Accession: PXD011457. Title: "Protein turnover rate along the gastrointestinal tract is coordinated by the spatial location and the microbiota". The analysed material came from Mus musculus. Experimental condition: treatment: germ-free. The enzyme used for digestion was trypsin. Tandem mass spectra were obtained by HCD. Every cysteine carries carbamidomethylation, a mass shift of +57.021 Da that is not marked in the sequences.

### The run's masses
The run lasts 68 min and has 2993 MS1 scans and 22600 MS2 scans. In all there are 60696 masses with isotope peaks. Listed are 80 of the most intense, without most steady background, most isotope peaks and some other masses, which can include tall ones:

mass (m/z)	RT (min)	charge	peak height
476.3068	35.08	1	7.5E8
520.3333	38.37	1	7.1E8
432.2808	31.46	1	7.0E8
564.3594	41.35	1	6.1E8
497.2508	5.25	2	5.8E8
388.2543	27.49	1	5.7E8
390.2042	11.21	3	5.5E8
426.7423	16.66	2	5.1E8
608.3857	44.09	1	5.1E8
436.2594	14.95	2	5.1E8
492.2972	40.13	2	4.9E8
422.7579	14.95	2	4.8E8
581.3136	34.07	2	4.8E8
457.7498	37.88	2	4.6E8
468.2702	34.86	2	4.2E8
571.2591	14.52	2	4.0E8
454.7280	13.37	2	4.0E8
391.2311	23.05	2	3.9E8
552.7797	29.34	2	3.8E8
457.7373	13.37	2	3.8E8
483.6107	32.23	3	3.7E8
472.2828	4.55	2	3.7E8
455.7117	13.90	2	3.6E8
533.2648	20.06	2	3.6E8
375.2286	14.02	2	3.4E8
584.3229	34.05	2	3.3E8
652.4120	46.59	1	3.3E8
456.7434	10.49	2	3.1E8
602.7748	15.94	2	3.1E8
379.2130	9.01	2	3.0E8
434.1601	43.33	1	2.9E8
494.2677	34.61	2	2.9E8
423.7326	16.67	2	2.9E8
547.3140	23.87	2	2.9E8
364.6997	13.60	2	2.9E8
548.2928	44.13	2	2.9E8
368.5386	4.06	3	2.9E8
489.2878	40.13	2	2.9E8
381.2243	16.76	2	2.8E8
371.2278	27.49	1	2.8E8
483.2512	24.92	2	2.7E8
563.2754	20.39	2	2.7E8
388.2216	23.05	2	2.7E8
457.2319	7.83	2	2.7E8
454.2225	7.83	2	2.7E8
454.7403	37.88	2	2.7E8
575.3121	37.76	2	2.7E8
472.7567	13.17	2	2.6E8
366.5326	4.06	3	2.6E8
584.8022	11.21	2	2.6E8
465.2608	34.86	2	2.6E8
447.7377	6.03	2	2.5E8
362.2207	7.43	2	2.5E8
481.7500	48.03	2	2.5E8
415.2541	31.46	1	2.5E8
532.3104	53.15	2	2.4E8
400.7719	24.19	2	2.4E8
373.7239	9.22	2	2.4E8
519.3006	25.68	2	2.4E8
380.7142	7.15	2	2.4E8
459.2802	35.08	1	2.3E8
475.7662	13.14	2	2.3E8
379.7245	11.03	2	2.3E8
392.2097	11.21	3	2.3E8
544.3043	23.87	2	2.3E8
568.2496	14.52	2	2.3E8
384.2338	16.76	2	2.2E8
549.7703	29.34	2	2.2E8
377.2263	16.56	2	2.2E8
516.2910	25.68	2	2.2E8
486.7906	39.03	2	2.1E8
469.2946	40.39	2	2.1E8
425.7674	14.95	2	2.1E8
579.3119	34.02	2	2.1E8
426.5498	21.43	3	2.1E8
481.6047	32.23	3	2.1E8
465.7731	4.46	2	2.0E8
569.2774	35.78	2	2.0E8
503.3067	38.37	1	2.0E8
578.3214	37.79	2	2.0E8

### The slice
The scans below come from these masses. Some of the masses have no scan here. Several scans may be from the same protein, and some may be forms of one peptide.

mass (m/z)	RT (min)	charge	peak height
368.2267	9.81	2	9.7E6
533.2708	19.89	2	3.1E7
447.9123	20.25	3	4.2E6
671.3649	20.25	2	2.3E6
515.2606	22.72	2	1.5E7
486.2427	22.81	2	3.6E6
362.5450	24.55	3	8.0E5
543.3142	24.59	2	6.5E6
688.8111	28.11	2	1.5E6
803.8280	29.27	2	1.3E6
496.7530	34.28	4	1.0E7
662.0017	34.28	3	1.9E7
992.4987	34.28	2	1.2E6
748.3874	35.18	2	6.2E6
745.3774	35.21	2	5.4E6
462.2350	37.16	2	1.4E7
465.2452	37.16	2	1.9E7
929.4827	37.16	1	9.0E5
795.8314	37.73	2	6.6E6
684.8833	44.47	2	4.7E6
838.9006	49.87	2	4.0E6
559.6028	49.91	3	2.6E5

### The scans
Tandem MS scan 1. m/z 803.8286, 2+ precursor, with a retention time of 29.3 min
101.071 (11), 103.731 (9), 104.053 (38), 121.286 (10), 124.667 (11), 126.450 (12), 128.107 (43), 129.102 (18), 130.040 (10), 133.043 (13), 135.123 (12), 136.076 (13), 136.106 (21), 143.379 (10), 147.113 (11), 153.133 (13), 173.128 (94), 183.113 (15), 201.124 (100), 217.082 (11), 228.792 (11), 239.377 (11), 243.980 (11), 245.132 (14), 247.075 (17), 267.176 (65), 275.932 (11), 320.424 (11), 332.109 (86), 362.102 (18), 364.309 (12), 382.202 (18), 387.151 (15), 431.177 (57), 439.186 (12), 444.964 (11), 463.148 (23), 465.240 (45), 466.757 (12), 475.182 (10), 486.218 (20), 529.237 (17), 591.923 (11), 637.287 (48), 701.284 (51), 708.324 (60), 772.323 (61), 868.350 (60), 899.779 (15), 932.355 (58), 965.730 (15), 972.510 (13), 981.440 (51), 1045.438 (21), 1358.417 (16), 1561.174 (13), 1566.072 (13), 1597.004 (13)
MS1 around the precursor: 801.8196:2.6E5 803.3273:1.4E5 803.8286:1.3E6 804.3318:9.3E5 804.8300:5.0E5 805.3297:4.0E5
Ions assigned: 153.13 -> y1 +K(+6), 267.18 -> y3 +GG, 382.20 -> y4 +D, 529.24 -> y5 +M(ox), 701.28 -> y7 +GD, 772.32 -> y8 +A, 932.36 -> y9 +C, 1045.44 -> y10 +L, 201.12 -> b2 +VT, 431.18 -> b4 +DD, 135.12 -> y1-H2O, 136.11 -> y1-NH3, 465.24 -> y5-CH4SO, 637.29 -> y7-CH4SO, 708.32 -> y8-CH4SO, 868.35 -> y9-CH4SO, 981.44 -> y10-CH4SO, 183.11 -> b2-H2O, 173.13 -> a2, 217.08 -> int(TD), 245.13 -> int(ML), 247.08 -> int(DM), 332.11 -> int(TDD), 362.10 -> int(DDM), 463.15 -> int(TDDM), 475.18 -> int(DDML), 104.05 -> Imm-M, 133.04 -> Imm-C(cam)
First choice: VTDDMLCAGDM(ox)DGGK(+6)
Estimated confidence: 99%

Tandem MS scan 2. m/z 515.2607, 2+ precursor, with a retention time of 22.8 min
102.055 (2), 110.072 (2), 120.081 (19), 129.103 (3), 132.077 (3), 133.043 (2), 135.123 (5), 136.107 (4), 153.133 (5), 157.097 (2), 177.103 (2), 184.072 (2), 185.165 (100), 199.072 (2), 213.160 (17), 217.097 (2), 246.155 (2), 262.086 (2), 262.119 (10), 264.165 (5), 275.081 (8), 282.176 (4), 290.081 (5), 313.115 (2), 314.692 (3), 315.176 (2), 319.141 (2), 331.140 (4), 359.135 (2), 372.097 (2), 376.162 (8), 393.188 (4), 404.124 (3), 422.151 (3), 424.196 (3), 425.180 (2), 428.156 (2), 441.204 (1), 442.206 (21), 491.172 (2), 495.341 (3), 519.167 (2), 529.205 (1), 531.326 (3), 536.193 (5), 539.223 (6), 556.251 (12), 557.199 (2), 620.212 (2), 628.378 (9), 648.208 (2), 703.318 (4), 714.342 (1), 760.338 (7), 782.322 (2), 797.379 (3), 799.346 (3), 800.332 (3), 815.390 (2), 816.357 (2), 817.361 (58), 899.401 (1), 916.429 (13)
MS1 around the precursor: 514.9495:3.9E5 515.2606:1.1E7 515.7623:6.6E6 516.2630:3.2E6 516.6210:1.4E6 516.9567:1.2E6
Ions assigned: 153.13 -> y1 +K(+6), 282.18 -> y2 +E, 442.21 -> y3 +C, 556.25 -> y4 +N, 703.32 -> y5 +F, 760.34 -> y6 +G, 817.36 -> y7 +G, 916.43 -> y8 +V, 213.16 -> b2 +IV, 135.12 -> y1-H2O, 136.11 -> y1-NH3, 264.17 -> y2-H2O, 424.20 -> y3-H2O, 425.18 -> y3-NH3, 539.22 -> y4-NH3, 799.35 -> y7-H2O, 800.33 -> y7-NH3, 899.40 -> y8-NH3, 185.17 -> a2, 129.10 -> int(VG-CO), 157.10 -> int(VG), 262.09 -> int(CE-CO), 262.12 -> int(FN), 275.08 -> int(NC), 290.08 -> int(CE), 319.14 -> int(GFN), 376.16 -> int(GGFN), 404.12 -> int(NCE), 422.15 -> int(FNC), 102.06 -> Imm-E, 120.08 -> Imm-F, 133.04 -> Imm-C(cam)
First choice: IVGGFNCEK(+6)
Estimated confidence: 99%

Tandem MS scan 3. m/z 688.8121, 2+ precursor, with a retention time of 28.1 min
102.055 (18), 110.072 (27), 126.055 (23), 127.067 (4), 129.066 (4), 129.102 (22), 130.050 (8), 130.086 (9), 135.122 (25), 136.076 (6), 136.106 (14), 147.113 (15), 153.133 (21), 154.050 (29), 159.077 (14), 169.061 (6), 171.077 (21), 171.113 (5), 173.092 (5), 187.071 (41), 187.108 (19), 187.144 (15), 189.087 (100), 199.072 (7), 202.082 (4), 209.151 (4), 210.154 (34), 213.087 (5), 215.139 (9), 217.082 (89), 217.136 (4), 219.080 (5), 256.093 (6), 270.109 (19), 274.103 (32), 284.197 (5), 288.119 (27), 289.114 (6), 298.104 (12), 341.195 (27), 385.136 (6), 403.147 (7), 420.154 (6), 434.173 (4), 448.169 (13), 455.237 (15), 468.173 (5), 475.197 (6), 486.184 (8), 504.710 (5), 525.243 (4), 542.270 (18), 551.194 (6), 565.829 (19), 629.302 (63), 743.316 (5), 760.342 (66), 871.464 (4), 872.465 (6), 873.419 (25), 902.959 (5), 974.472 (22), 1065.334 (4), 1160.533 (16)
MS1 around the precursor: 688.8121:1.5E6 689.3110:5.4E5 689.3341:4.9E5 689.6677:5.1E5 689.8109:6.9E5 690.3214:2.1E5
Ions assigned: 153.13 -> y1 +K(+6), 210.15 -> y2 +G, 341.20 -> y3 +M, 455.24 -> y4 +N, 542.27 -> y5 +S, 629.30 -> y6 +S, 760.34 -> y7 +M, 873.42 -> y8 +I, 974.47 -> y9 +T, 1160.53 -> y11 +GE, 217.08 -> b2 +SE, 274.10 -> b3 +G, 403.15 -> b4 +E, 135.12 -> y1-H2O, 136.11 -> y1-NH3, 525.24 -> y5-NH3, 743.32 -> y7-NH3, 199.07 -> b2-H2O, 256.09 -> b3-H2O, 385.14 -> b4-H2O, 486.18 -> b5-H2O, 189.09 -> a2, 159.08 -> int(EG-CO), 169.06 -> int(EG-H2O), 187.07 -> int(EG), 187.14 -> int(TI-CO), 202.08 -> int(SN), 215.14 -> int(TI), 219.08 -> int(MS), 270.11 -> int(GET-H2O), 288.12 -> int(GET), 289.11 -> int(SSN), 420.15 -> int(MSSN), 102.06 -> Imm-E
First choice: SEGETIMSSNMGK(+6)
Estimated confidence: 99%

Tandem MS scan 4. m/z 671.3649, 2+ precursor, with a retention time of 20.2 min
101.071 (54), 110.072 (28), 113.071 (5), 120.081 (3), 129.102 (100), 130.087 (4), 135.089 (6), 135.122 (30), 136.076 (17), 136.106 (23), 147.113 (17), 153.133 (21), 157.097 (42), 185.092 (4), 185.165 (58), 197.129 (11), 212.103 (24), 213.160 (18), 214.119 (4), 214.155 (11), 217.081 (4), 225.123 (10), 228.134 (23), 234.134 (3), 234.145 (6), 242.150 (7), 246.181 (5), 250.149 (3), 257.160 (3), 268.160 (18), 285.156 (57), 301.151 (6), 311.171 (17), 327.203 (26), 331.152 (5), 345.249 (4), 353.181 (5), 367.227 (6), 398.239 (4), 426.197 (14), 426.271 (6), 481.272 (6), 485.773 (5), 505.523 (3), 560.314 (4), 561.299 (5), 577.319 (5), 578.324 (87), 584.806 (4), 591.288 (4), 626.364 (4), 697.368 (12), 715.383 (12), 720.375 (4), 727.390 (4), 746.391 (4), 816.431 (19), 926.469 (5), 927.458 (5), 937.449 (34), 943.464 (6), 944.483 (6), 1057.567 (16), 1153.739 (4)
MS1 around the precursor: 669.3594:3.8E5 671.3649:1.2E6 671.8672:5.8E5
Ions assigned: 153.13 -> y1 +K(+6), 268.16 -> y2 +D, 367.23 -> y3 +V, 481.27 -> y4 +N, 578.32 -> y5 +P, 715.38 -> y6 +H, 816.43 -> y7 +T, 944.48 -> y8 +Q, 1057.57 -> y9 +L, 157.10 -> b2 +GV, 285.16 -> b3 +Q, 398.24 -> b4 +L, 135.12 -> y1-H2O, 136.11 -> y1-NH3, 250.15 -> y2-H2O, 560.31 -> y5-H2O, 561.30 -> y5-NH3, 697.37 -> y6-H2O, 927.46 -> y8-NH3, 584.81 -> y10-NH3++, 746.39 -> b7-H2O, 129.10 -> a2, 257.16 -> a3, 212.10 -> int(PN), 214.12 -> int(NV), 214.16 -> int(QL-CO), 228.13 -> int(VQ), 242.15 -> int(QL), 311.17 -> int(PNV), 426.20 -> int(PNVD), 101.07 -> Imm-Q, 110.07 -> Imm-H
First choice: GVQLQTHPNVDK(+6)
Estimated confidence: 99%

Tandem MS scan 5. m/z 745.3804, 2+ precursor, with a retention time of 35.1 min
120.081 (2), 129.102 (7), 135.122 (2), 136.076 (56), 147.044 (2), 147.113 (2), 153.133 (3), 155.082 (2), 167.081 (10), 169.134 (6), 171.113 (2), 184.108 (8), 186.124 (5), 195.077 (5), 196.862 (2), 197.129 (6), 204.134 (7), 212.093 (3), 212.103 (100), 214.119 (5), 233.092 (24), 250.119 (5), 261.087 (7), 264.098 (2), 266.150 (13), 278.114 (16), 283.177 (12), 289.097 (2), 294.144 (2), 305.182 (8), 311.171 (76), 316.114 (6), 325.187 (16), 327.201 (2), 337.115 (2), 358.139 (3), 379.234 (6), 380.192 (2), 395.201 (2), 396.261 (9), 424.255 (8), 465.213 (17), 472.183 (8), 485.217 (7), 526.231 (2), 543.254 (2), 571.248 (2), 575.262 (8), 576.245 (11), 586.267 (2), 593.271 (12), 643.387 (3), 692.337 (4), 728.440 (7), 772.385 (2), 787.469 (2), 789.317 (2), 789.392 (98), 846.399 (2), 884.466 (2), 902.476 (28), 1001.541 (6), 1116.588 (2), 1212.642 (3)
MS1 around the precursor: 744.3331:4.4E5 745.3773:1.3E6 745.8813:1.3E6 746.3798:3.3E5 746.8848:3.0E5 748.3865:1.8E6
Ions assigned: 147.11 -> y1 +K, 204.13 -> y2 +G, 305.18 -> y3 +T, 465.21 -> y4 +C, 593.27 -> y5 +Q, 692.34 -> y6 +V, 789.39 -> y7 +P, 395.20 -> y7++, 902.48 -> y8 +L, 1001.54 -> y9 +V, 1212.64 -> y11 +PN, 278.11 -> b2 +YN, 129.10 -> y1-H2O, 186.12 -> y2-H2O, 575.26 -> y5-H2O, 576.25 -> y5-NH3, 884.47 -> y8-H2O, 261.09 -> b2-NH3, 358.14 -> b3-NH3, 472.18 -> b4-NH3, 571.25 -> b5-NH3, 250.12 -> a2, 169.13 -> int(PV-CO), 184.11 -> int(NP-CO), 197.13 -> int(PV), 212.10 -> int(NP), 214.12 -> int(NV), 289.10 -> int(QC), 311.17 -> int(PNV), 325.19 -> int(PVQ), 327.20 -> int(NVL), 424.26 -> int(PNVL), 485.22 -> int(PVQC), 586.27 -> int(PVQCT), 136.08 -> Imm-Y
First choice: YNPNVLPVQCTGK
Estimated confidence: 99%

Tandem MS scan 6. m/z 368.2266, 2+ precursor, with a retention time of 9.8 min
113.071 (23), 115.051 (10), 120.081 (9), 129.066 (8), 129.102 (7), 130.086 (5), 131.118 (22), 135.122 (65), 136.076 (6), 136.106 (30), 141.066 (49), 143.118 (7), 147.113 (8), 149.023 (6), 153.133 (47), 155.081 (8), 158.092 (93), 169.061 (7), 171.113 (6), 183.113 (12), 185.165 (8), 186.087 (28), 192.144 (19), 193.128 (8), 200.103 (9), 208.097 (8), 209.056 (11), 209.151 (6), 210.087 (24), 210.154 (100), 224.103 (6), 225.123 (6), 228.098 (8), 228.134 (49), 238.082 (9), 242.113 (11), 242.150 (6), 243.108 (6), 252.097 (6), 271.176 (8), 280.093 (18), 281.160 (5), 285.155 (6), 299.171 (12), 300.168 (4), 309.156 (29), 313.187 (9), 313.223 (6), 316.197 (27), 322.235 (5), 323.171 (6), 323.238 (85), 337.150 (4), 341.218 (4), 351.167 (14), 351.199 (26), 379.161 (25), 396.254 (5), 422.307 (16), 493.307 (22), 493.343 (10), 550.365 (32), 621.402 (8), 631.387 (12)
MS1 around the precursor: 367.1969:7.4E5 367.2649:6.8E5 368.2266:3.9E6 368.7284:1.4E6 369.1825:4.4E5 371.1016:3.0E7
Ions assigned: 153.13 -> y1 +K(+6), 210.15 -> y2 +G, 323.24 -> y3 +I, 422.31 -> y4 +V, 493.34 -> y5 +A, 550.37 -> y6 +G, 621.40 -> y7 +A, 186.09 -> b2 +NA, 243.11 -> b3 +G, 135.12 -> y1-H2O, 136.11 -> y1-NH3, 192.14 -> y2-H2O, 193.13 -> y2-NH3, 169.06 -> b2-NH3, 158.09 -> a2, 129.07 -> int(AG), 143.12 -> int(AV-CO), 171.11 -> int(AV), 200.10 -> int(AGA), 228.13 -> int(GAV), 299.17 -> int(AGAV), 341.22 -> int(GAVI)
First choice: NAGAVIGK(+6)
Estimated confidence: 99%

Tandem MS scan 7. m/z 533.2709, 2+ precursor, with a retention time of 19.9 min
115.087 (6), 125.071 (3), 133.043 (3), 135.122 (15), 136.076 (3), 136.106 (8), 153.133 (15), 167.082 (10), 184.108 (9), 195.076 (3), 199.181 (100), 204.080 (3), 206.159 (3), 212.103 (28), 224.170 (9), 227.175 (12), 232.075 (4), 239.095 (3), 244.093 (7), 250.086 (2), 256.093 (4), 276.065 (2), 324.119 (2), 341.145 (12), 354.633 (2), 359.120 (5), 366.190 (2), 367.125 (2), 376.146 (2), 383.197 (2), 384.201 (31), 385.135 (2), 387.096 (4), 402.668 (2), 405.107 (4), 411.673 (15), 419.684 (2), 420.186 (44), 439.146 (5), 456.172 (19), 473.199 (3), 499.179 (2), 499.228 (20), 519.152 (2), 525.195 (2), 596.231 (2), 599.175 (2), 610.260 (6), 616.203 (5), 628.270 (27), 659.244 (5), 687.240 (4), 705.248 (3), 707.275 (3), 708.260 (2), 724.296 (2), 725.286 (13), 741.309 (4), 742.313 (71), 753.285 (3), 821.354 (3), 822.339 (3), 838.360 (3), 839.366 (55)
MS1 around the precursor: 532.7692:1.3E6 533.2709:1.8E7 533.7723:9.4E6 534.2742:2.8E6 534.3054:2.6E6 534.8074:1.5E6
Ions assigned: 153.13 -> y1 +K(+6), 224.17 -> y2 +A, 384.20 -> y3 +C, 499.23 -> y4 +D, 628.27 -> y5 +E, 742.31 -> y6 +N, 839.37 -> y7 +P, 420.19 -> y7++, 227.18 -> b2 +LL, 135.12 -> y1-H2O, 136.11 -> y1-NH3, 206.16 -> y2-H2O, 366.19 -> y3-H2O, 610.26 -> y5-H2O, 724.30 -> y6-H2O, 725.29 -> y6-NH3, 821.35 -> y7-H2O, 822.34 -> y7-NH3, 411.67 -> y7-NH3++, 199.18 -> a2, 184.11 -> int(PN-CO), 204.08 -> int(CA-CO), 212.10 -> int(PN), 232.08 -> int(CA), 244.09 -> int(NE), 276.07 -> int(DC), 341.15 -> int(PNE), 359.12 -> int(NED), 387.10 -> int(EDC-H2O), 405.11 -> int(EDC), 456.17 -> int(PNED), 519.15 -> int(NEDC), 616.20 -> int(PNEDC), 687.24 -> int(PNEDCA), 133.04 -> Imm-C(cam)
First choice: LLPNEDCAK(+6)
Estimated confidence: 99%

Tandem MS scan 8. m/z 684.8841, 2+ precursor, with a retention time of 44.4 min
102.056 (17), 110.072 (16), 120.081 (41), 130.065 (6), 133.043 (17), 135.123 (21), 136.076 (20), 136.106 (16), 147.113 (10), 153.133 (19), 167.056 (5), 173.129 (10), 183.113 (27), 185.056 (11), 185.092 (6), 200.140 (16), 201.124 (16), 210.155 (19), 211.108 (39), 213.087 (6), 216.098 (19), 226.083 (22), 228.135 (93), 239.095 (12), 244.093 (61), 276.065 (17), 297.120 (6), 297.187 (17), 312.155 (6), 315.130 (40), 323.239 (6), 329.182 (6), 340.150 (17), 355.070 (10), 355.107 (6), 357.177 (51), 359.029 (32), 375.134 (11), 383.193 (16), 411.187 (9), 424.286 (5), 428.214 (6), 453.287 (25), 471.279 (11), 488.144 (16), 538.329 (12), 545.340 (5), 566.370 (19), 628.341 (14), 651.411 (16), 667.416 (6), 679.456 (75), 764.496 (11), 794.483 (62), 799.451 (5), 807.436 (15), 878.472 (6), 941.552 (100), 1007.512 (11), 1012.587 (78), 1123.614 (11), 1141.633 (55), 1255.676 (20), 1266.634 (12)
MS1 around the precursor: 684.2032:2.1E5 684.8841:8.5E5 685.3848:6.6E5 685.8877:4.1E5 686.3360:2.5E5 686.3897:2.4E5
Ions assigned: none
First choice: no peptide assigned

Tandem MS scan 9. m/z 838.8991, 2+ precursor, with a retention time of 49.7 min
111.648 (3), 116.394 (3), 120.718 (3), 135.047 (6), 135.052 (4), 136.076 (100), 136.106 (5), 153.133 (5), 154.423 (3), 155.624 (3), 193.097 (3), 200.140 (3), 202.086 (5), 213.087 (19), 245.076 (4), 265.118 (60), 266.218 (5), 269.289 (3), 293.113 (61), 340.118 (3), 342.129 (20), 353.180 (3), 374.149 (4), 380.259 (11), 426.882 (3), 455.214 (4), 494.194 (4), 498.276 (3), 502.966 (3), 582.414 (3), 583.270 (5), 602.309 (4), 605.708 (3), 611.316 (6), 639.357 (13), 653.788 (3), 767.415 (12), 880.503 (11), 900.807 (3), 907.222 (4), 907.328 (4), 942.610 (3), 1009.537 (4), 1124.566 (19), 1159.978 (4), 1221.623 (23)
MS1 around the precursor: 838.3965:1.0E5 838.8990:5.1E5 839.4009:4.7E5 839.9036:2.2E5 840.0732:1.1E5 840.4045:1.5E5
Ions assigned: 153.13 -> y1 +K(+6), 266.22 -> y2 +L, 380.26 -> y3 +N, 639.36 -> y5 +CV, 767.42 -> y6 +Q, 880.50 -> y7 +L, 1009.54 -> y8 +E, 1124.57 -> y9 +D, 1221.62 -> y10 +P, 611.32 -> y10++, 293.11 -> b2 +YE, 136.11 -> y1-NH3, 602.31 -> y10-H2O++, 265.12 -> a2, 213.09 -> int(PD), 245.08 -> int(DE), 342.13 -> int(PDE), 374.15 -> int(CVN), 455.21 -> int(PDEL), 583.27 -> int(PDELQ), 136.08 -> Imm-Y
First choice: YEYPDELQCVNLK(+6)
Estimated confidence: 99%

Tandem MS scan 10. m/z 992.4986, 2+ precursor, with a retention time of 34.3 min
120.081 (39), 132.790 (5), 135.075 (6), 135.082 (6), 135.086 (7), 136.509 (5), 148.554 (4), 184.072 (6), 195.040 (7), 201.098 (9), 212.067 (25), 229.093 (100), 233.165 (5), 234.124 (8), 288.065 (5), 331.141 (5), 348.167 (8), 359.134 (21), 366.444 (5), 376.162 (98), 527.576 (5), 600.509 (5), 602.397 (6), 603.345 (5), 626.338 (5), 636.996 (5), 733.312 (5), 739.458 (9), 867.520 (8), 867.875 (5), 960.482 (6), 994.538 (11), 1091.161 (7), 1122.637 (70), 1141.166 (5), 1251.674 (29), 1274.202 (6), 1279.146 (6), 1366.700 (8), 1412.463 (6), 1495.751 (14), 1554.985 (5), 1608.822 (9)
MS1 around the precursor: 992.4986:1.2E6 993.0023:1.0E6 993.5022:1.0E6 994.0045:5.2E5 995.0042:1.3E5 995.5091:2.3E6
Ions assigned: 602.40 -> y5, 739.46 -> y6 +H, 867.52 -> y7 +Q, 1122.64 -> y10 +PSA, 1251.67 -> y11 +E, 626.34 -> y11++, 1366.70 -> y12 +D, 1495.75 -> y13 +E, 1608.82 -> y14 +L, 229.09 -> b2 +NN, 376.16 -> b3 +F, 733.31 -> b6 +LED, 212.07 -> b2-NH3, 359.13 -> b3-NH3, 201.10 -> a2, 348.17 -> a3, 120.08 -> Imm-F
First choice: NNFLEDEPSAQHRLVSK
Estimated confidence: 99%

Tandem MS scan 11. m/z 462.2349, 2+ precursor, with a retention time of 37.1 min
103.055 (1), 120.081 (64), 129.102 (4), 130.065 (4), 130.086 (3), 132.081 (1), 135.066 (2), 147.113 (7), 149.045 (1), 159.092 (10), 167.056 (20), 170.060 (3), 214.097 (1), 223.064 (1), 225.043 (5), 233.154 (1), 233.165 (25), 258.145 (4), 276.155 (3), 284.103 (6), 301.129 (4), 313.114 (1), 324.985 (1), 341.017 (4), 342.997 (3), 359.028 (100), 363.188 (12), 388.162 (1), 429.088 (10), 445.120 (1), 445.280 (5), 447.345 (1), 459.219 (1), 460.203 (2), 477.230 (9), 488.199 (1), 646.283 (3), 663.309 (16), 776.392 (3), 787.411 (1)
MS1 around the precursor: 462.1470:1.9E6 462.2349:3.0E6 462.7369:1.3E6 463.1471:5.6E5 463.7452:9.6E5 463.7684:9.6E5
Ions assigned: 147.11 -> y1 +K, 276.16 -> y2 +E, 363.19 -> y3 +S, 477.23 -> y4 +N, 663.31 -> y5 +W, 776.39 -> y6 +I, 129.10 -> y1-H2O, 130.09 -> y1-NH3, 258.15 -> y2-H2O, 459.22 -> y4-H2O, 460.20 -> y4-NH3, 646.28 -> y5-NH3, 233.17 -> a2, 301.13 -> int(WN), 388.16 -> int(WNS), 120.08 -> Imm-F, 159.09 -> Imm-W
First choice: FIWNSEK
Estimated confidence: 99%

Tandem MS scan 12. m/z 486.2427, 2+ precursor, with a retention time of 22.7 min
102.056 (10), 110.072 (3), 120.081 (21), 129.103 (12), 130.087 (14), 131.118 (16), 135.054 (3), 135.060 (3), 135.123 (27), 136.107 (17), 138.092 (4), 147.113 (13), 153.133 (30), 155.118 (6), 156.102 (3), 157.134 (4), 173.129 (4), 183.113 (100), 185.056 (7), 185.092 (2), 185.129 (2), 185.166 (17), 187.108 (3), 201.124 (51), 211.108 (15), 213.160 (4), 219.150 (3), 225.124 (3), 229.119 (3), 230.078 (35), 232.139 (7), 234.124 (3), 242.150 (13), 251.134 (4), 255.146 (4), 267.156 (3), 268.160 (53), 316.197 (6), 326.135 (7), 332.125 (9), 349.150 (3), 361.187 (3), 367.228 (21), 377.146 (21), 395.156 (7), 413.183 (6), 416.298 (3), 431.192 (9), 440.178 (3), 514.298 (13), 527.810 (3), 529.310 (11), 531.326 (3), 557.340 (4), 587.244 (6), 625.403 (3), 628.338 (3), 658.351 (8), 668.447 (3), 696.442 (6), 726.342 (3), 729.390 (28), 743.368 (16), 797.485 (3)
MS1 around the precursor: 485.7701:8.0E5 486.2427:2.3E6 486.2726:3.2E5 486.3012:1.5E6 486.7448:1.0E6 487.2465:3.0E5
Ions assigned: 153.13 -> y1 +K(+6), 268.16 -> y2 +D, 367.23 -> y3 +V, 514.30 -> y4 +F, 628.34 -> y5 +N, 743.37 -> y6 +D, 229.12 -> b2 +EV, 135.12 -> y1-H2O, 136.11 -> y1-NH3, 251.13 -> y2-NH3, 726.34 -> y6-NH3, 211.11 -> b2-H2O, 326.14 -> b3-H2O, 440.18 -> b4-H2O, 587.24 -> b5-H2O, 102.06 -> a1, 201.12 -> a2, 361.19 -> int(NFV), 377.15 -> int(DNF), 120.08 -> Imm-F
First choice: EVDNFVDK(+6)
Estimated confidence: 99%

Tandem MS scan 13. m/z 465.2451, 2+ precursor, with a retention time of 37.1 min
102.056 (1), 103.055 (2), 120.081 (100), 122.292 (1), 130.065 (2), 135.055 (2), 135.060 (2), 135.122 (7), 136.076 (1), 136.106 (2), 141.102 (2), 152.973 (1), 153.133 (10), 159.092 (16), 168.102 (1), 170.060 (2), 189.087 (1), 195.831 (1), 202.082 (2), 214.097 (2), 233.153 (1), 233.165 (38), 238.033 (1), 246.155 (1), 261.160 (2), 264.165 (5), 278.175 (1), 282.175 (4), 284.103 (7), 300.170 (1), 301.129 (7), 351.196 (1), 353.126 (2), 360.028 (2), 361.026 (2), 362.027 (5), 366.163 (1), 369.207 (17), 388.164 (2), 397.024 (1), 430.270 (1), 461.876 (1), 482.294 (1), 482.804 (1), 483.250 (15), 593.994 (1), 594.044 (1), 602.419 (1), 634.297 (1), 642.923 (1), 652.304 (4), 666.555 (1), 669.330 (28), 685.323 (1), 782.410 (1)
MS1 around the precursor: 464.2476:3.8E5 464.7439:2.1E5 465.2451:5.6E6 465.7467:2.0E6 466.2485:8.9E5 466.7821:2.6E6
Compared with scan 11, this peptide measures about 6.02 Da heavier. Shifted by that mass: that scan's y1 to 153.13, y2 to 282.18, y3 to 369.21, y4 to 483.25, y5 to 669.33.
Ions assigned: 153.13 -> y1 +K(+6), 282.18 -> y2 +E, 369.21 -> y3 +S, 483.25 -> y4 +N, 669.33 -> y5 +W, 782.41 -> y6 +I, 261.16 -> b2 +FI, 135.12 -> y1-H2O, 136.11 -> y1-NH3, 264.17 -> y2-H2O, 351.20 -> y3-H2O, 652.30 -> y5-NH3, 233.17 -> a2, 202.08 -> int(NS), 300.17 -> int(IW), 301.13 -> int(WN), 388.16 -> int(WNS), 102.06 -> Imm-E, 120.08 -> Imm-F, 159.09 -> Imm-W
First choice: FIWNSEK(+6)
Estimated confidence: 99%

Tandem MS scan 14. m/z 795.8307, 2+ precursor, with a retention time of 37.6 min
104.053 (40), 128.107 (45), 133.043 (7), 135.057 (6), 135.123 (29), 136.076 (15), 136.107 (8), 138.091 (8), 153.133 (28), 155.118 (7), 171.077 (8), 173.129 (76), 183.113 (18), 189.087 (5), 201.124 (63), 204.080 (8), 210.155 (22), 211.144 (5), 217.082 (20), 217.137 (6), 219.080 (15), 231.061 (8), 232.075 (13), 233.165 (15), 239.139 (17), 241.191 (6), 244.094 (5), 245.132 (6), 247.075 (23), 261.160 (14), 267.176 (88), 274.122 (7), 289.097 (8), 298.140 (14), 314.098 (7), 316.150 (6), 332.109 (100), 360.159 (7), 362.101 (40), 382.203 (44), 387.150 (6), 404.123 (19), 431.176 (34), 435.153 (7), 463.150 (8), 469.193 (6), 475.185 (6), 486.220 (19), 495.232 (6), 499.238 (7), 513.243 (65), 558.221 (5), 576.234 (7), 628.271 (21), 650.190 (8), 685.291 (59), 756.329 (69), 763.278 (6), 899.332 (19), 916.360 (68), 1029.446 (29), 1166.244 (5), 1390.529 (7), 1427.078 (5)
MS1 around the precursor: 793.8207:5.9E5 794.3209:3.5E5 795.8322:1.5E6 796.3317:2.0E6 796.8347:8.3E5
Relative to scan 1, the neutral mass is about 16.00 Da lighter. Shared peaks include that scan's b2, b4, y1, y3 and y4. Moved by the same mass: that scan's y5 to 513.24, y7 to 685.29, y8 to 756.33, y9 to 916.36, y10 to 1029.45.
Ions assigned: 153.13 -> y1 +K(+6), 210.16 -> y2 +G, 267.18 -> y3 +G, 382.20 -> y4 +D, 513.24 -> y5 +M, 628.27 -> y6 +D, 685.29 -> y7 +G, 756.33 -> y8 +A, 916.36 -> y9 +C, 1029.45 -> y10 +L, 1390.53 -> y13 +DDM, 201.12 -> b2 +VT, 316.15 -> b3 +D, 431.18 -> b4 +D, 135.12 -> y1-H2O, 136.11 -> y1-NH3, 495.23 -> y5-H2O, 899.33 -> y9-NH3, 183.11 -> b2-H2O, 298.14 -> b3-H2O, 173.13 -> a2, 189.09 -> int(TD-CO), 204.08 -> int(CA-CO), 217.08 -> int(TD), 217.14 -> int(ML-CO), 219.08 -> int(DM-CO), 231.06 -> int(DD), 232.08 -> int(CA), 244.09 -> int(AGD), 245.13 -> int(ML), 247.08 -> int(DM), 274.12 -> int(LC), 289.10 -> int(CAG), 314.10 -> int(TDD-H2O), 332.11 -> int(TDD), 360.16 -> int(DML), 362.10 -> int(DDM), 404.12 -> int(CAGD), 463.15 -> int(TDDM), 475.19 -> int(DDML), 104.05 -> Imm-M, 133.04 -> Imm-C(cam)
First choice: VTDDMLCAGDMDGGK(+6)
Estimated confidence: 99%

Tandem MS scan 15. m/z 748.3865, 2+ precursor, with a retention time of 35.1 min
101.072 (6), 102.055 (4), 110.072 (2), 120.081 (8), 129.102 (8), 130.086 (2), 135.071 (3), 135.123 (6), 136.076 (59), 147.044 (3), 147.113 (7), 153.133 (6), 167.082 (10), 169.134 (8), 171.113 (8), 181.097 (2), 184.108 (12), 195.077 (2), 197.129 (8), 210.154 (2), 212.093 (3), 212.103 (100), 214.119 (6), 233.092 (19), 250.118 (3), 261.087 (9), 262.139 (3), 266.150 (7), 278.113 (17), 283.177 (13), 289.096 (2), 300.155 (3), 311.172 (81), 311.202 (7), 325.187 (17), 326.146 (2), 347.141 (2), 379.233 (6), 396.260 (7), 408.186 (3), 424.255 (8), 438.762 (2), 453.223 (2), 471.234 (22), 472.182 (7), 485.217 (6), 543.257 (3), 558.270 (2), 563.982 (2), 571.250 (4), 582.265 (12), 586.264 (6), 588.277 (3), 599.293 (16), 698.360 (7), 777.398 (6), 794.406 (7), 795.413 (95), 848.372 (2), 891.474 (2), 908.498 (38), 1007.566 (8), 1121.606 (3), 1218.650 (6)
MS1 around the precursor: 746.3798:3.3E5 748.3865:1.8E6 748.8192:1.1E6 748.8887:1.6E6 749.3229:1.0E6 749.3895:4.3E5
Compared with scan 5, the neutral mass is about 6.01 Da heavier. Recurring here: that scan's b2. Moved by the same mass: scan 5's y3 to 311.20, y4 to 471.23, y5 to 599.29, y6 to 698.36, y7 to 795.41.
Ions assigned: 153.13 -> y1 +K(+6), 210.15 -> y2 +G, 311.20 -> y3 +T, 471.23 -> y4 +C, 599.29 -> y5 +Q, 698.36 -> y6 +V, 795.41 -> y7 +P, 908.50 -> y8 +L, 1007.57 -> y9 +V, 1121.61 -> y10 +N, 1218.65 -> y11 +P, 278.11 -> b2 +YN, 588.28 -> b5 +PNV, 135.12 -> y1-H2O, 453.22 -> y4-H2O, 582.27 -> y5-NH3, 777.40 -> y7-H2O, 891.47 -> y8-NH3, 261.09 -> b2-NH3, 472.18 -> b4-NH3, 571.25 -> b5-NH3, 250.12 -> a2, 169.13 -> int(PV-CO), 184.11 -> int(NP-CO), 197.13 -> int(PV), 212.10 -> int(NP), 214.12 -> int(NV), 289.10 -> int(QC), 311.17 -> int(PNV), 325.19 -> int(PVQ), 326.15 -> int(NPN), 424.26 -> int(PNVL), 485.22 -> int(PVQC), 586.26 -> int(PVQCT), 101.07 -> Imm-Q, 136.08 -> Imm-Y
First choice: YNPNVLPVQCTGK(+6)
Estimated confidence: 99%

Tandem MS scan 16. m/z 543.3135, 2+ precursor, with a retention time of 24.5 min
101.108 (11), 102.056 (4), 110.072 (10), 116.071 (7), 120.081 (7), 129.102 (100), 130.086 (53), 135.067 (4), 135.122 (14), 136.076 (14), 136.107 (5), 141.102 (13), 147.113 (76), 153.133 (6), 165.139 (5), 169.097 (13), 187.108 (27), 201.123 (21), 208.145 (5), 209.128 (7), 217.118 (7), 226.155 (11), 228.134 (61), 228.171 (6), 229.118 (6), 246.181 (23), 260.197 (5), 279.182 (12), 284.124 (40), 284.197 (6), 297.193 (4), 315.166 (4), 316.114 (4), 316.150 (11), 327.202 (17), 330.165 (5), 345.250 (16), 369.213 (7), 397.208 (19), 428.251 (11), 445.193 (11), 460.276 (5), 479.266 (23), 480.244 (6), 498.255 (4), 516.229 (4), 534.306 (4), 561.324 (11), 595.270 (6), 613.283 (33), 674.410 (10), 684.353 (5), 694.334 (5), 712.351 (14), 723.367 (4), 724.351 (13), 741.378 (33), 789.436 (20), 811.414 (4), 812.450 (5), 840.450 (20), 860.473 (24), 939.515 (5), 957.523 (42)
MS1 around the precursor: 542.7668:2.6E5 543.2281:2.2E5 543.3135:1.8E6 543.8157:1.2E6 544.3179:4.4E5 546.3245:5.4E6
Ions assigned: 147.11 -> y1 +K, 246.18 -> y2 +V, 345.25 -> y3 +V, 460.28 -> y4 +D, 561.32 -> y5 +T, 674.41 -> y6 +I, 789.44 -> y7 +D, 860.47 -> y8 +A, 957.52 -> y9 +P, 479.27 -> y9++, 226.16 -> b2 +KP, 297.19 -> b3 +A, 741.38 -> b7, 840.45 -> b8 +V, 939.52 -> b9 +V, 129.10 -> y1-H2O, 130.09 -> y1-NH3, 228.17 -> y2-H2O, 208.15 -> b2-H2O, 209.13 -> b2-NH3, 279.18 -> b3-H2O, 723.37 -> b7-H2O, 724.35 -> b7-NH3, 101.11 -> a1, 812.45 -> a8, 534.31 -> prec-H2O++, 141.10 -> int(PA-CO), 169.10 -> int(PA), 201.12 -> int(DI-CO), 229.12 -> int(DI), 284.12 -> int(PAD), 316.15 -> int(TDV), 330.17 -> int(DIT), 397.21 -> int(PADI), 445.19 -> int(DITD), 498.26 -> int(PADIT), 613.28 -> int(PADITD)
First choice: KPADITDVVK
Estimated confidence: 99%

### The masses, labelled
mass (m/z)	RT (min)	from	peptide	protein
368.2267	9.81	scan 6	NAGAVIGK(+6)	Hnrnpk
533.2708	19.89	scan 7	LLPNEDCAK(+6)	Klk1 (or a close relative)
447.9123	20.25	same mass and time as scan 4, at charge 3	GVQLQTHPNVDK(+6)	Arcn1
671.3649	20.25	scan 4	GVQLQTHPNVDK(+6)	Arcn1
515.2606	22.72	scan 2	IVGGFNCEK(+6)	Klk1 (or a close relative)
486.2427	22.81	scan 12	EVDNFVDK(+6)	Arcn1
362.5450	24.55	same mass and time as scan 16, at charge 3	KPADITDVVK	Klk1 (or a close relative)
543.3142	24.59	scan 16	KPADITDVVK	Klk1 (or a close relative)
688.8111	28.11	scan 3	SEGETIMSSNMGK(+6)	Arcn1
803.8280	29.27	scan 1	VTDDMLCAGDM(ox)DGGK(+6)	Klk1
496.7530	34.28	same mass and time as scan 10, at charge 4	NNFLEDEPSAQHRLVSK	Klk1
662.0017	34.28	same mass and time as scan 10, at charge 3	NNFLEDEPSAQHRLVSK	Klk1
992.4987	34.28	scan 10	NNFLEDEPSAQHRLVSK	Klk1
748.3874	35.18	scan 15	YNPNVLPVQCTGK(+6)	Atp1b1
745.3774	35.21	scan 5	YNPNVLPVQCTGK	Atp1b1
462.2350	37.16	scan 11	FIWNSEK	Atp1b1
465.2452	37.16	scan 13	FIWNSEK(+6)	Atp1b1
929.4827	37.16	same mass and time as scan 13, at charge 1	FIWNSEK(+6)	Atp1b1
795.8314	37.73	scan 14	VTDDMLCAGDMDGGK(+6)	Klk1
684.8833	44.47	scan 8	no label	-
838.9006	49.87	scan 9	YEYPDELQCVNLK(+6)	Klk1
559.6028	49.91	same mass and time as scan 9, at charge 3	YEYPDELQCVNLK(+6)	Klk1

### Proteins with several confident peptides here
- Scans 1, 2, 7, 9, 10, 14 and 16: 6 peptides of Kallikrein-1 (Klk1, P15947). These scans cover residues 25-33, 78-94, 128-137, 165-186 and 192-206 of its 261 residues. 3 of the peptides could also come from a close relative.
- Scans 3, 4 and 12: 3 peptides of Coatomer subunit delta (Arcn1, Q5XJY5). These scans cover residues 234-241, 244-256 and 324-335 of its 511 residues.
- Scans 5, 11, 13 and 15: 2 peptides of Sodium/potassium-transporting ATPase subunit beta-1 (Atp1b1, P14094). These scans cover residues 15-21 and 205-217 of its 304 residues.